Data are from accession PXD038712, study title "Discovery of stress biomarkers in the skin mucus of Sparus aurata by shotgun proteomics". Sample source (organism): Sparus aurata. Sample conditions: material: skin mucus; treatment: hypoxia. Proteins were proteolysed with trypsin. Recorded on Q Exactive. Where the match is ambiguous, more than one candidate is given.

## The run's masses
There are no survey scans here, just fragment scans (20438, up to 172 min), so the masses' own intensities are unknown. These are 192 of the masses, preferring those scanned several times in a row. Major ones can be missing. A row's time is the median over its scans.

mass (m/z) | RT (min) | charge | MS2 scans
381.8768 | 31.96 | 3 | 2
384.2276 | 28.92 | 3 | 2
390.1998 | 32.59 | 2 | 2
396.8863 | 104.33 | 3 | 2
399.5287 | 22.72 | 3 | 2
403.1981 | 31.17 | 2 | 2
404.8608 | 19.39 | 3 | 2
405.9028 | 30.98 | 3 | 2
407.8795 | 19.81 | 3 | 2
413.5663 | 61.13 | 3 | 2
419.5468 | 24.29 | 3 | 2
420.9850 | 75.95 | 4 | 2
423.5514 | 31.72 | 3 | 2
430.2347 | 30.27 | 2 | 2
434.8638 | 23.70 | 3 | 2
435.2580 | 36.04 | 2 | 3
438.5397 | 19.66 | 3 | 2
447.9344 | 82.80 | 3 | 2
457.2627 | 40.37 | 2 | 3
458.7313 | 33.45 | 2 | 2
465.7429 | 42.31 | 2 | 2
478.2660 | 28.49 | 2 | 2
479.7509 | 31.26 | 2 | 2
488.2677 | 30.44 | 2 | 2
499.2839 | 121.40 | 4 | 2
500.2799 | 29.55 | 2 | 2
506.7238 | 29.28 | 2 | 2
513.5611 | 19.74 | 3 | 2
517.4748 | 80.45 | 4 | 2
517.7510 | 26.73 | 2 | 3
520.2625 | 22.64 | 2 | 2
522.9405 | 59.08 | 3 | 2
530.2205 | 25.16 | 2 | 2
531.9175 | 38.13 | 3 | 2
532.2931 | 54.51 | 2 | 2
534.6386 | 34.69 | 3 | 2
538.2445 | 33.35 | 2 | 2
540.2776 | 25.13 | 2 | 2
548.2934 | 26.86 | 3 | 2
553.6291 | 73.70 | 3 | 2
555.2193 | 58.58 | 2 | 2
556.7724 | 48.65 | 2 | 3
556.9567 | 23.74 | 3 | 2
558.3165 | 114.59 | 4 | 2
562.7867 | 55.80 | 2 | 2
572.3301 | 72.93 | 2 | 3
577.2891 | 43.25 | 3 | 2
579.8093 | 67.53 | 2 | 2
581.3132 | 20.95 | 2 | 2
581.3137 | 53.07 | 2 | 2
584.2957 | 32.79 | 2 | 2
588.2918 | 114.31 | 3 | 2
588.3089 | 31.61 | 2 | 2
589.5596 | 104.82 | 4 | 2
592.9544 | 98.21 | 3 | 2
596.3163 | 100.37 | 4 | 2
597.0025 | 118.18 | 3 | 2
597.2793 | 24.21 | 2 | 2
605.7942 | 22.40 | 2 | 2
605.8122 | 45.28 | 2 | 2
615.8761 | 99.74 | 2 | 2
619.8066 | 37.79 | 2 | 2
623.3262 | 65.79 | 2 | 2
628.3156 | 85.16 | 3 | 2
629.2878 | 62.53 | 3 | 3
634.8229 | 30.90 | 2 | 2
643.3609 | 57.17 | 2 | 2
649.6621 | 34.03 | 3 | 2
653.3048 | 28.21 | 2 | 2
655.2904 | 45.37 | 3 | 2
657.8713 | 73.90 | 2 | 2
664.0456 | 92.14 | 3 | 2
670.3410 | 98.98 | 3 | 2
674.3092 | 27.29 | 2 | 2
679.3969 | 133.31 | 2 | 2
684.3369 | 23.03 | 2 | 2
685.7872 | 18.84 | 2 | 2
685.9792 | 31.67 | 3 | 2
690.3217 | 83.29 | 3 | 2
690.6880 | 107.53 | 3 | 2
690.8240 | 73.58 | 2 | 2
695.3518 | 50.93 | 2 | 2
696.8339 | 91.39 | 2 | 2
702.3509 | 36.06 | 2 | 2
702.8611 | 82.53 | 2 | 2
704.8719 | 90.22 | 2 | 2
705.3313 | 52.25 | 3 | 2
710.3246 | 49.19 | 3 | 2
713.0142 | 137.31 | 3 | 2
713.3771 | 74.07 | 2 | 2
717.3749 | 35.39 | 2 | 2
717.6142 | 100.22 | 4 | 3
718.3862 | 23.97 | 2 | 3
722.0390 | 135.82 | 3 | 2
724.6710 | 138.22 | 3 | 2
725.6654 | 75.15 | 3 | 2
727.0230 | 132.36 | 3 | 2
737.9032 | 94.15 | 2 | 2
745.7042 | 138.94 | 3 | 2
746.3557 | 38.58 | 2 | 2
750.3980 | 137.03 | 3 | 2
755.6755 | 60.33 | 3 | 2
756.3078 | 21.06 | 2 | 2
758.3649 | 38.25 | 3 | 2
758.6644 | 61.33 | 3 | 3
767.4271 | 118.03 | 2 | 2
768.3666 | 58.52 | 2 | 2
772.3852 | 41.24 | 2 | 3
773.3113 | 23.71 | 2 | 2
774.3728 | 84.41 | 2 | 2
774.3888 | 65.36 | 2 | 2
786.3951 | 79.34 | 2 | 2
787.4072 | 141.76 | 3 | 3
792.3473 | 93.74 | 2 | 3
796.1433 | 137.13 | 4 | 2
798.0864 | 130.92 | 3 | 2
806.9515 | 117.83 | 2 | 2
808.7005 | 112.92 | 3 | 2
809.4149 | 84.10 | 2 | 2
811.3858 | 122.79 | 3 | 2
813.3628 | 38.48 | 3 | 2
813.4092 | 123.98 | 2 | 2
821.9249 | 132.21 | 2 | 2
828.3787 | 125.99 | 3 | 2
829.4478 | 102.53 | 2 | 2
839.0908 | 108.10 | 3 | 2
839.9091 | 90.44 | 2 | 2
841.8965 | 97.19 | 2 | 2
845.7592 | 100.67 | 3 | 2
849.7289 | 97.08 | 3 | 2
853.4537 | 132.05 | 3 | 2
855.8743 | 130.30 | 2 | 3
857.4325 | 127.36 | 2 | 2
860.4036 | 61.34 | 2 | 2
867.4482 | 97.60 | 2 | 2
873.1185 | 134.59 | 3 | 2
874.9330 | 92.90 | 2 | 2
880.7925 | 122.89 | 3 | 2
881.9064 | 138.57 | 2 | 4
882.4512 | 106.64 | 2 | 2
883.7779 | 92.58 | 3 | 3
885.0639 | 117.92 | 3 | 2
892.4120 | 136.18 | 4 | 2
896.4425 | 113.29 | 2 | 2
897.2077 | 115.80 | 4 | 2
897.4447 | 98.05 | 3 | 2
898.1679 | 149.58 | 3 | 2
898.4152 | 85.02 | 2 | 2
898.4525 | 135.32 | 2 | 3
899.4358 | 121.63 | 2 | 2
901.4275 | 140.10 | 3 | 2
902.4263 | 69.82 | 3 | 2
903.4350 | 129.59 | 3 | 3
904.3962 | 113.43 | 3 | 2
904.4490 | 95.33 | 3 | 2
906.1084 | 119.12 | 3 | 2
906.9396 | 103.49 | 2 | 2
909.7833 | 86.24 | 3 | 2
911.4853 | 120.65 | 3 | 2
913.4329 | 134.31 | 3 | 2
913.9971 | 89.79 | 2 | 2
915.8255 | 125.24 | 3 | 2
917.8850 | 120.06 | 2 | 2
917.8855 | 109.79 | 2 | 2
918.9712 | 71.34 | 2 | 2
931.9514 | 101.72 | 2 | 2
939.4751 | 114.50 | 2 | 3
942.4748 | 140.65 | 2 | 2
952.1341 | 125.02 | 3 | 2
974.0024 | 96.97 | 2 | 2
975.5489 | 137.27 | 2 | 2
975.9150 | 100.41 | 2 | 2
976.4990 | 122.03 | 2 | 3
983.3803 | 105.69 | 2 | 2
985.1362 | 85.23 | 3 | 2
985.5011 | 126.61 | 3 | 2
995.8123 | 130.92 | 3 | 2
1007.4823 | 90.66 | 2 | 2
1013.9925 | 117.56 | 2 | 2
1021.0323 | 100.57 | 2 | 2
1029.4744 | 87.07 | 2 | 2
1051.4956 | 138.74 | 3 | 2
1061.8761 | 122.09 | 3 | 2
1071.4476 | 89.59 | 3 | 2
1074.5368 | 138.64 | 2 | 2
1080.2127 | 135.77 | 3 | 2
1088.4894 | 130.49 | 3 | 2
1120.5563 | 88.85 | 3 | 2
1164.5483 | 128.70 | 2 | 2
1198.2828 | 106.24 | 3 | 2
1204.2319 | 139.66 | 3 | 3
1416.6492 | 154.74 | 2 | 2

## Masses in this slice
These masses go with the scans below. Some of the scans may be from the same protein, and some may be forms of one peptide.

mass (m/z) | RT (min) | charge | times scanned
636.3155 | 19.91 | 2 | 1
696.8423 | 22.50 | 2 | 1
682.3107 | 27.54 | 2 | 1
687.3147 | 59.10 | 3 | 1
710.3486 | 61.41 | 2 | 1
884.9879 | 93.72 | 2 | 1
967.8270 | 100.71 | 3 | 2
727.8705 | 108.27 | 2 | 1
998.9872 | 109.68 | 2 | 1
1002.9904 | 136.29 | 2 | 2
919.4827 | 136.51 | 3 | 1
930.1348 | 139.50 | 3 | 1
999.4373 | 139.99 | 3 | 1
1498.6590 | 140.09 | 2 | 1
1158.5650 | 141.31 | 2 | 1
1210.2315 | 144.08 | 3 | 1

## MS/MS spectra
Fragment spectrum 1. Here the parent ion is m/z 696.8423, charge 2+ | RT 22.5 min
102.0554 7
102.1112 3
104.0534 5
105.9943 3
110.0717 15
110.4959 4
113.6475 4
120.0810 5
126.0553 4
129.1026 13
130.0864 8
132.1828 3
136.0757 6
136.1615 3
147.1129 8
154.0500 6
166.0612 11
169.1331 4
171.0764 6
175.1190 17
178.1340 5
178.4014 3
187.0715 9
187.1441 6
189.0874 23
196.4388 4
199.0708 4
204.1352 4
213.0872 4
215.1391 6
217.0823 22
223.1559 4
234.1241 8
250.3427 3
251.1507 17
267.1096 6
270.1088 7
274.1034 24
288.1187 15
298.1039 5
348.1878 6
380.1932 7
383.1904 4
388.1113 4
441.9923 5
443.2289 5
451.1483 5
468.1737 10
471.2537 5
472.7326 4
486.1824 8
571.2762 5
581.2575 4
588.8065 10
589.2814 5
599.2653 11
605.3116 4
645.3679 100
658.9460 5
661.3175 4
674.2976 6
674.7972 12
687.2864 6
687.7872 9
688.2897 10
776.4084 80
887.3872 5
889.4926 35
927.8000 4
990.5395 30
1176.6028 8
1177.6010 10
Leading candidate: SEGETIMPSTGKR
Estimated confidence: 99%
Other possibilities: none found
Source protein: Coatomer subunit delta (ARCN1, A0A671UKN7)
Explained peaks:
645.3679: y6
776.4084: y7
889.4926: y8
990.5395: y9
274.1034: b3
189.0874: a2
217.0823: b2
175.1190: y1
288.1187: internal-GET
599.2653: b6-H2O
588.8065: y11²⁺
1177.6010: y11 M+1
187.0715: internal-EG
1176.6028: y11
486.1824: b5-H2O
270.1088: internal-GET-H2O
102.0554: E immonium
380.1932: y7-NH3²⁺
187.1441: internal-TI-CO
215.1391: internal-TI
443.2289: internal-TIMP
471.2537: internal-PSTGK
104.0534: M immonium
199.0708: b2-H2O

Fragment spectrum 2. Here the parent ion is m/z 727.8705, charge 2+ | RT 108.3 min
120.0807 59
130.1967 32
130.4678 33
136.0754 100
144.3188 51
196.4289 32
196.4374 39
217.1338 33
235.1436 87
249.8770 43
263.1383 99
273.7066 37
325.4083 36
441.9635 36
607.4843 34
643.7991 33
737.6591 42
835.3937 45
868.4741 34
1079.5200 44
Leading candidate: YVLPFELAC[Carbamidomethyl]QSK
Estimated confidence: 90%
Other possibilities: none found
Source protein: ARF guanine nucleotide exchange factor 2 (ARFGEF2, A0A671WX18)
Explained peaks:
136.0754: Y immonium
263.1383: b2
235.1436: a2
120.0807: F immonium
835.3937: y7
1079.5200: y9

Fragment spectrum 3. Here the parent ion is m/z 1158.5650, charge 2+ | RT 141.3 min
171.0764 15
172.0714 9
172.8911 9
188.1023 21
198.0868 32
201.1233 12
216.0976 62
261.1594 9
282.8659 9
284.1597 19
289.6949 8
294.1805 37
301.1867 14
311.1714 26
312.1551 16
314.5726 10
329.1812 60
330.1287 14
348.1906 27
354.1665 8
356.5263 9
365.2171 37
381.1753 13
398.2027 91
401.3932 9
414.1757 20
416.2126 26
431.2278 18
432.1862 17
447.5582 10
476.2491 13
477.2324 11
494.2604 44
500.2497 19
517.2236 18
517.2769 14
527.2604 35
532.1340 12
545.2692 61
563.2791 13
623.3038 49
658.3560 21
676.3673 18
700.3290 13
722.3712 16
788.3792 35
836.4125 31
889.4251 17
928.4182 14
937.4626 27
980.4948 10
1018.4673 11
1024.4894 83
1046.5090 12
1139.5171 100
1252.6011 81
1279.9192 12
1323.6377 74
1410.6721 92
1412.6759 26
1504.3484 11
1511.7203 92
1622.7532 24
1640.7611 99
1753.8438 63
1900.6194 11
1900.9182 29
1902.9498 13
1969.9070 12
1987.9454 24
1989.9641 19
Leading candidate: NTLSFIETSALDSTNVEEAFK
Estimated confidence: 99%
Other possibilities: none found
Source protein: a variant or close relative of small monomeric GTPase (rab11al, A0A671W8A2)
Explained peaks:
1139.5171: y10
1640.7611: y15
1410.6721: y13
1511.7203: y14
398.2027: b4-H2O
1024.4894: y9
1252.6011: y11
1323.6377: y12
1753.8438: y16
216.0976: b2
545.2692: b5-H2O
329.1812: b3
623.3038: y5
494.2604: y4
365.2171: y3
294.1805: y2
788.3792: b7-NH3
198.0868: b2-H2O
836.4125: y7
1900.9182: y17
348.1906: y3-NH3
937.4626: y8
416.2126: b4
311.1714: b3-H2O
1987.9454: y18
1622.7532: y15-H2O
658.3560: b6-H2O
188.1023: a2
676.3673: b6
889.4251: b8-NH3
722.3712: y6
312.1551: b3-NH3
301.1867: a3
330.1287: internal-EEA
563.2791: b5
476.2491: y4-H2O
201.1233: internal-LS
1046.5090: b10-H2O
477.2324: y4-NH3
261.1594: internal-FI

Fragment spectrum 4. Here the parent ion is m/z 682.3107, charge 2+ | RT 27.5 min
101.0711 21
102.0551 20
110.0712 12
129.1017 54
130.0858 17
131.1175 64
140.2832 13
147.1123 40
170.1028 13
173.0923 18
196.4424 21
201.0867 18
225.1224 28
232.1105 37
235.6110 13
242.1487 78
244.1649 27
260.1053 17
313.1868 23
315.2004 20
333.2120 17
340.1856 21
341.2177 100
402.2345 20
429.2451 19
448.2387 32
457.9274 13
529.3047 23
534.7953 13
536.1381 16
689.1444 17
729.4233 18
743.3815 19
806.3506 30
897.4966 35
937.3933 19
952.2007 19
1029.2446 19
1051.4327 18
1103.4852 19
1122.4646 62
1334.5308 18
Leading candidate: LQANMDQDDSVK
Estimated confidence: 99%
Other possibilities: none found
Source protein: Conserved oligomeric Golgi complex subunit 3 (COG3, A0A671TR37)
Explained peaks:
242.1487: b2
1122.4646: y10
129.1017: y1-H2O
147.1123: y1
448.2387: y4
806.3506: y7
225.1224: b2-NH3
313.1868: b3
101.0711: Q immonium
315.2004: y3-H2O
937.3933: y8
1051.4327: y9
130.0858: y1-NH3
333.2120: y3

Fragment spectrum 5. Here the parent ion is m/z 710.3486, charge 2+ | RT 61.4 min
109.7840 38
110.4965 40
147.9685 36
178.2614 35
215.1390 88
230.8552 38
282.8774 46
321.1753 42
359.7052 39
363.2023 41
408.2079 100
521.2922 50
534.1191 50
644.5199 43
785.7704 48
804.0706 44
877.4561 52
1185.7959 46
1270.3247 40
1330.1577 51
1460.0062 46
Leading candidate: ELDNANELLSSSK
Estimated confidence: 90%
Other possibilities: none found
Source protein: Nucleoprotein TPR (TPR, A0A671WMD6)
Explained peaks:
408.2079: y4
215.1390: a2
877.4561: y8
521.2922: y5
321.1753: y3

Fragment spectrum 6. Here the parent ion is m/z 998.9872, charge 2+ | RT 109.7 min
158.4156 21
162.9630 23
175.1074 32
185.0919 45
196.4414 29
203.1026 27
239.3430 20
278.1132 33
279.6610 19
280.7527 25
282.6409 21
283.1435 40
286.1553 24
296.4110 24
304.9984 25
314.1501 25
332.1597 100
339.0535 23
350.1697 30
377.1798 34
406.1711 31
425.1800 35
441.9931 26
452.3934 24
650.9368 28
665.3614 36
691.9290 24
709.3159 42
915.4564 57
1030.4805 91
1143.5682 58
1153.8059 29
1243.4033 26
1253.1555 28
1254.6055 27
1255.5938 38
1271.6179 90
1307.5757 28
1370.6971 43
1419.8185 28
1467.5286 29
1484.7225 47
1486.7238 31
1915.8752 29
Leading candidate: TTFYNVQIDSYNQYIK
Estimated confidence: 99%
Other possibilities: none found
Source protein: IQ motif containing GTPase activating protein 1 (IQGAP1, A0A671W1W4)
Explained peaks:
332.1597: b3-H2O
1030.4805: y8
1271.6179: y10
1143.5682: y9
915.4564: y7
1484.7225: y12
185.0919: b2-H2O
1370.6971: y11
709.3159: b6-NH3
665.3614: y5
425.1800: internal-FYN
377.1798: internal-YNV
278.1132: internal-YN
175.1074: a2
406.1711: internal-YNQ
350.1697: b3
1254.6055: y10-NH3
203.1026: b2

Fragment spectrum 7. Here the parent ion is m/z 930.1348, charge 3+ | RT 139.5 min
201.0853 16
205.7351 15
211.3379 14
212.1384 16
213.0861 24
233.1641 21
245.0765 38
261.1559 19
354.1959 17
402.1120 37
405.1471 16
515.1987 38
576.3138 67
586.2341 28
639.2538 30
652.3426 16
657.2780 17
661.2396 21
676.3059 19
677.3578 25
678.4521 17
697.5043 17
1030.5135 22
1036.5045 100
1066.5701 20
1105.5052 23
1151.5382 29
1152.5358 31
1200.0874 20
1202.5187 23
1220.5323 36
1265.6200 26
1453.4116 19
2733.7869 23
Leading candidate: VPNNNLAKPDFSNLLDPFDTPAFNK
Estimated confidence: 90%
Other possibilities: none found
Source protein: Nardilysin convertase (NRDC, A0A671YTR9)
Explained peaks:
1036.5045: y9
576.3138: y5
1152.5358: y10 M+1
1151.5382: y10
677.3578: y6
261.1559: y2
652.3426: b6

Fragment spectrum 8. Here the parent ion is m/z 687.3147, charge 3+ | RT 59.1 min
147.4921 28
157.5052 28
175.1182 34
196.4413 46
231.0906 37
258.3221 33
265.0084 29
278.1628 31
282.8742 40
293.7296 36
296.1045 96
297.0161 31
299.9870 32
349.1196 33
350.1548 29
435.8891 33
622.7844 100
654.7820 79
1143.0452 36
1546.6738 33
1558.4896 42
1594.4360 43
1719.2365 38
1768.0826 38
Leading candidate: no peptide assigned

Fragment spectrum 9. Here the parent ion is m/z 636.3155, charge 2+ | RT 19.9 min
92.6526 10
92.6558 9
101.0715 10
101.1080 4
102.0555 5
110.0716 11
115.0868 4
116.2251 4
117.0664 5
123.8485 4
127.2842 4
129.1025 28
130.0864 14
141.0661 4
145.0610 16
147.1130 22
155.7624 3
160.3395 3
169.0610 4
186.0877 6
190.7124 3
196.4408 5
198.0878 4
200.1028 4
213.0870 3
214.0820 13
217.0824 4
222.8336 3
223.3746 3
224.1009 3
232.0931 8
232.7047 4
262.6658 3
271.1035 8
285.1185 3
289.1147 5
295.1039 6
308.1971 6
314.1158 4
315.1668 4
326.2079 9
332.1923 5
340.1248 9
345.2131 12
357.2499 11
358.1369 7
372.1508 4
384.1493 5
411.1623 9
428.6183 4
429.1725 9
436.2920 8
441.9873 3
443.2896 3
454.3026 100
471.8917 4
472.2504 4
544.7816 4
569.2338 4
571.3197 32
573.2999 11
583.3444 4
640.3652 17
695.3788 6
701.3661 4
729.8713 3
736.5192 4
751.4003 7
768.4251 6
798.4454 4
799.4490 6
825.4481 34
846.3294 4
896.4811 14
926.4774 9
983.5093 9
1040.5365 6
Leading candidate: SGSGSAGQGEPPIK
Estimated confidence: 99%
Other possibilities: none found
Source protein: Hydroxysteroid dehydrogenase-like protein 2 (HSDL2, A0A671W370)
Explained peaks:
454.3026: y4
825.4481: y8
129.1025: y1-H2O
147.1130: y1
640.3652: y6
145.0610: b2
130.0864: y1-NH3
896.4811: y9
214.0820: b3-H2O
357.2499: y3
101.0715: Q immonium
429.1725: b6-H2O
983.5093: y10
271.1035: b4-H2O
436.2920: y4-H2O
232.0931: b3
751.4003: y7-NH3
358.1369: b5-H2O
1040.5365: y11
186.0877: internal-GQ
308.1971: internal-PPI
768.4251: y7
289.1147: b4
102.0555: E immonium
117.0664: a2
372.1508: internal-GQGE
583.3444: y5
101.1080: K immonium

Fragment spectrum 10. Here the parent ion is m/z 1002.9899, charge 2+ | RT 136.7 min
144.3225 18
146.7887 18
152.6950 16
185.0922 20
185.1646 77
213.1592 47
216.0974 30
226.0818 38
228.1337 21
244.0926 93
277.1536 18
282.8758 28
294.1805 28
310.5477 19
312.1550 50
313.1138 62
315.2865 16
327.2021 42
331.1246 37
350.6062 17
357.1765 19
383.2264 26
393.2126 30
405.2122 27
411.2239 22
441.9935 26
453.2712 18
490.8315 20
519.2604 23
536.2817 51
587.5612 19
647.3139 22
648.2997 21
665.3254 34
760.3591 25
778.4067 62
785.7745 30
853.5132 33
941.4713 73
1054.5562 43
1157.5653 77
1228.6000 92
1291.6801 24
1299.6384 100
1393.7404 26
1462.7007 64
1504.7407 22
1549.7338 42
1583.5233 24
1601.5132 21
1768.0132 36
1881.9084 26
Leading candidate: VLNESYAACLYLENQFK
Estimated confidence: 99%
Other possibilities: none found
Source protein: a variant or close relative of Glutathione S-transferase rho (LOC115579343, A0A671U158)
Explained peaks:
1299.6384: y11
244.0926: internal-NE
1228.6000: y10
185.1646: a2
1157.5653: y9
941.4713: y7
1462.7007: y12
313.1138: internal-NES-H2O
778.4067: y6
536.2817: y4
213.1592: b2
1054.5562: y8
1549.7338: y13
327.2021: b3
226.0818: internal-NE-H2O
331.1246: internal-NES
665.3254: y5
216.0974: internal-NE-CO
294.1805: y2
405.2122: y3-NH3
519.2604: y4-NH3
647.3139: y5-H2O
648.2997: y5-NH3
228.1337: internal-LN
357.1765: internal-LNE
277.1536: y2-NH3

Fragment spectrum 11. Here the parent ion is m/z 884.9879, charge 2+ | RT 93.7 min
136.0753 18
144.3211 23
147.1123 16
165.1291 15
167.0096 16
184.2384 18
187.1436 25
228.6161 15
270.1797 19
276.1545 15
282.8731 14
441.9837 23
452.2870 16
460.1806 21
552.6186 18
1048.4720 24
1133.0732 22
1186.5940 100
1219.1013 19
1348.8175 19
Leading candidate: none found

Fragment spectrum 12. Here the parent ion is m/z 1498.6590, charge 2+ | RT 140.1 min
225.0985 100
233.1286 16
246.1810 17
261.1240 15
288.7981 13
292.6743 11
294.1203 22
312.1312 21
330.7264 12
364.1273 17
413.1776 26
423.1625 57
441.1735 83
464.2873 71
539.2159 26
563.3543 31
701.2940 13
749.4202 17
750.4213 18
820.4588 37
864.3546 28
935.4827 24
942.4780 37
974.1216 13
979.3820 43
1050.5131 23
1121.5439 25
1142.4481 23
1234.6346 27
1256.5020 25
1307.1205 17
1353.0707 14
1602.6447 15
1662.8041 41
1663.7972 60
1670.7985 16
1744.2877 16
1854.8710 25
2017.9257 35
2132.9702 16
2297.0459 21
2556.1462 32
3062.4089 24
Leading candidate: SHSEPYYDYGGAFQC[Carbamidomethyl]LADDAGEVAFVK
Estimated confidence: 99%
Other possibilities: none found
Source protein: Serotransferrin (Tf, F2YLA1)
Explained peaks:
225.0985: b2
441.1735: b4
464.2873: y4
423.1625: b4-H2O
979.3820: b8
820.4588: y8
2017.9257: y19
2556.1462: y23
563.3543: y5
864.3546: b7
1234.6346: y12
539.2159: internal-PYYD
413.1776: a4
1854.8710: y18
1121.5439: y11
935.4827: y9
1142.4481: b9
1050.5131: y10
294.1203: b3-H2O
312.1312: b3
246.1810: y2
749.4202: y7
233.1286: internal-PY-CO
2132.9702: y20
1602.6447: b14
261.1240: internal-PY
701.2940: b6

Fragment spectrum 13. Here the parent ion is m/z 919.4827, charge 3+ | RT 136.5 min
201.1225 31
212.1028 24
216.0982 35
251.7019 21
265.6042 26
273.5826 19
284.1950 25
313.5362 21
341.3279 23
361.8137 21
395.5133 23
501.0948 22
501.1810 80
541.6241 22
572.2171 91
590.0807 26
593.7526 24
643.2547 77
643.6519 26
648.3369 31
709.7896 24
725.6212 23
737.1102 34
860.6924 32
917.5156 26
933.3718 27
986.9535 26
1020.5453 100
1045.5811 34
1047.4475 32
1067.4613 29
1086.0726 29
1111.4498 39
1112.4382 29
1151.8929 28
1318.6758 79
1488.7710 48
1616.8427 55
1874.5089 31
Leading candidate: GLLSSQMPNLVQGIGTDQGMAEILRK
Estimated confidence: 90%
Other possibilities: none found
Source protein: S100/CaBP-9k-type calcium binding subdomain domain-containing protein (s100v2, A0A671UBC5)
Explained peaks:
1020.5453: y19²⁺
1318.6758: y12
1616.8427: y15
1488.7710: y14
1045.5811: y9
1086.0726: y20²⁺
917.5156: y8
284.1950: b3

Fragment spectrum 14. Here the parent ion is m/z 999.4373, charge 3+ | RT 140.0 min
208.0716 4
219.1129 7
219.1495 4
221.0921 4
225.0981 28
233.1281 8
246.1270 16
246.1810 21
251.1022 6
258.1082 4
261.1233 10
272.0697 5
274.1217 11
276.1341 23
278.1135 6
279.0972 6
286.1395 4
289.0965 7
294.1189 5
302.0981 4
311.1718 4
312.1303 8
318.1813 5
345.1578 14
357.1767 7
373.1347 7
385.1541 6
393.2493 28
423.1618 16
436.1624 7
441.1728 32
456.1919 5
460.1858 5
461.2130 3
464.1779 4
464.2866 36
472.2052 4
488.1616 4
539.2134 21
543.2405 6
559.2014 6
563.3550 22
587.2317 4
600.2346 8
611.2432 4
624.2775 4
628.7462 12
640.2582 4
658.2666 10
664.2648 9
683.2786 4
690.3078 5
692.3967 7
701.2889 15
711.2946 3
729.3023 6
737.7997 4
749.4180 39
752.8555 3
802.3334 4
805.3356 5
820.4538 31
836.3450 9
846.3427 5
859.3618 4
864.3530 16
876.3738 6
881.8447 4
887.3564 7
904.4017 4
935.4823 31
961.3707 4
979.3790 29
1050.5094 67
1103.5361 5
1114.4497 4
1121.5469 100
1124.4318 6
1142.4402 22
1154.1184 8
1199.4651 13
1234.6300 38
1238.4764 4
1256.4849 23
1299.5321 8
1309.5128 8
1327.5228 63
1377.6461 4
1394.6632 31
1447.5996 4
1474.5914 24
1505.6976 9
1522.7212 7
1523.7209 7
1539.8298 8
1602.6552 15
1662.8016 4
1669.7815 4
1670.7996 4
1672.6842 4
Same neutral mass as scan 12, at another charge and at about the same time. Shared peaks include scan 12's y4, y5, y7, y8, y9, y10, y11 and y12.
Leading candidate: SHSEPYYDYGGAFQC[Carbamidomethyl]LADDAGEVAFVK
Estimated confidence: 99%
Other possibilities: none found
Source protein: Serotransferrin (Tf, F2YLA1)
Explained peaks:
1121.5469: y11
1050.5094: y10
1327.5228: b12
749.4180: y7
1234.6300: y12
464.2866: y4
441.1728: b4
1394.6632: y13
820.4538: y8
935.4823: y9
979.3790: b8
225.0981: b2
393.2493: y3
1474.5914: b13
1256.4849: b11
276.1341: internal-FQ
1142.4402: b9
563.3550: y5
246.1810: y2
539.2134: internal-PYYD
864.3530: b7
246.1270: internal-C[Carbamidomethyl]L-CO
423.1618: b4-H2O
701.2889: b6
1602.6552: b14
345.1578: internal-C[Carbamidomethyl]LA
1199.4651: b10
628.7462: b11²⁺
274.1217: internal-C[Carbamidomethyl]L
261.1233: internal-PY
1505.6976: y14-NH3
664.2648: b12²⁺
600.2346: b10²⁺
312.1303: b3
1299.5321: a12
233.1281: internal-PY-CO
1309.5128: b12-H2O
436.1624: internal-FQC[Carbamidomethyl]
373.1347: internal-ADDA
692.3967: y6
1523.7209: y14 M+1
289.0965: internal-QC[Carbamidomethyl]
219.1129: internal-AF
357.1767: internal-AGEV
1522.7212: y14
279.0972: internal-YD
278.1135: internal-YGG
251.1022: internal-YD-CO
846.3427: b7-H2O
318.1813: internal-VAF
294.1189: b3-H2O
460.1858: internal-C[Carbamidomethyl]LAD
1103.5361: y11-H2O
1377.6461: y13-NH3
881.8447: b15²⁺
1238.4764: b11-H2O
221.0921: b4²⁺
258.1082: internal-AGE
683.2786: b6-H2O
302.0981: internal-ADD
737.7997: b13²⁺
1114.4497: a9
286.1395: internal-GEV
1669.7815: y15
961.3707: b8-H2O
752.8555: y14-H2O²⁺

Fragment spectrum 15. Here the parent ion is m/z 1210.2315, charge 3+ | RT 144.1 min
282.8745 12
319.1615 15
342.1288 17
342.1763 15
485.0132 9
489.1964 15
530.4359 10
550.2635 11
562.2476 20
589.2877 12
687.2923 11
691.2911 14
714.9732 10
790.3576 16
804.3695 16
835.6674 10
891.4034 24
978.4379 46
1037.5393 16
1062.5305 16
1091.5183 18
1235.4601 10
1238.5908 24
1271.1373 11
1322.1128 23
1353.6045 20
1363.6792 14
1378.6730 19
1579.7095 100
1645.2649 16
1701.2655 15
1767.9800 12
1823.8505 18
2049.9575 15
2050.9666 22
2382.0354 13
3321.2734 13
Leading candidate: NLNEDTTSLSFSRDELGGLPEDFLSSLEQDGDK
Estimated confidence: 90%
Other possibilities: none found
Source protein: Thimet oligopeptidase (THOP1, A0A671VJU2)
Explained peaks:
1579.7095: y14
978.4379: y9
1238.5908: y11
891.4034: y8
2050.9666: b19 M+1
562.2476: y5
1353.6045: y12
1091.5183: y10
342.1288: internal-PED
804.3695: y7
790.3576: y14²⁺
1701.2655: y31²⁺
319.1615: y3
2049.9575: b19
342.1763: b3
489.1964: internal-PEDF
691.2911: y6
687.2923: b6

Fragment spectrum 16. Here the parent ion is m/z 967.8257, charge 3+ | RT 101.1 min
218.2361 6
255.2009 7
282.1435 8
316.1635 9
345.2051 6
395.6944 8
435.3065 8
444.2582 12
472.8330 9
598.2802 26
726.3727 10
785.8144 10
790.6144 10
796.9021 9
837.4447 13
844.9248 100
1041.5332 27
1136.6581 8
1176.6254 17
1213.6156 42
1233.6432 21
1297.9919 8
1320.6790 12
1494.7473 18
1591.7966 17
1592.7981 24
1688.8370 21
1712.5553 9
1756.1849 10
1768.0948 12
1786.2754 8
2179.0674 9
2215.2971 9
Leading candidate: ATPAFKPPSSSAAPPSSSGPIESTFDVIR
Estimated confidence: 90%
Other possibilities: none found
Source protein: Hydroxysteroid dehydrogenase-like protein 2 (HSDL2, A0A671W370)
Explained peaks:
844.9248: y16²⁺
1213.6156: b13
1592.7981: y15 M+1
1233.6432: y11
1688.8370: y16
1494.7473: b16
1176.6254: y10
1591.7966: y15
837.4447: y7
1320.6790: y12
444.2582: internal-PAFK
316.1635: internal-PAF
282.1435: internal-PPS

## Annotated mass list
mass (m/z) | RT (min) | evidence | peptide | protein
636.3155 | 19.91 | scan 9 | SGSGSAGQGEPPIK | HSDL2
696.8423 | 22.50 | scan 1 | SEGETIMPSTGKR | ARCN1
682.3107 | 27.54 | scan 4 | LQANMDQDDSVK | COG3
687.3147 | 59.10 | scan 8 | no label | -
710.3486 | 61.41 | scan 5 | ELDNANELLSSSK | TPR
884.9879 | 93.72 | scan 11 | no label | -
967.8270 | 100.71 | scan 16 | ATPAFKPPSSSAAPPSSSGPIESTFDVIR | HSDL2
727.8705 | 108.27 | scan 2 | YVLPFELAC[Carbamidomethyl]QSK | ARFGEF2
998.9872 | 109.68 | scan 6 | TTFYNVQIDSYNQYIK | IQGAP1
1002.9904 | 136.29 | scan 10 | VLNESYAACLYLENQFK | a variant or close relative of Glutathione S-transferase rho (A0A671U158)
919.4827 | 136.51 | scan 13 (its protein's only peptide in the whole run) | GLLSSQMPNLVQGIGTDQGMAEILRK | s100v2 (rests on one peptide)
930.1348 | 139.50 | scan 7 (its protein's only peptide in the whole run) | VPNNNLAKPDFSNLLDPFDTPAFNK | NRDC (rests on one peptide)
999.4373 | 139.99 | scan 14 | SHSEPYYDYGGAFQC[Carbamidomethyl]LADDAGEVAFVK | Serotransferrin (F2YLA1)
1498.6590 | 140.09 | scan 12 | SHSEPYYDYGGAFQC[Carbamidomethyl]LADDAGEVAFVK | Serotransferrin (F2YLA1)
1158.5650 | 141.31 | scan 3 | NTLSFIETSALDSTNVEEAFK | a variant or close relative of rab11al
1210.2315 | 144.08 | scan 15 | NLNEDTTSLSFSRDELGGLPEDFLSSLEQDGDK | THOP1

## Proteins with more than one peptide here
- Scans 9 and 16: 2 peptides of Hydroxysteroid dehydrogenase-like protein 2 (HSDL2, A0A671W370). These scans cover residues 311-339 and 372-385 of its 440 residues.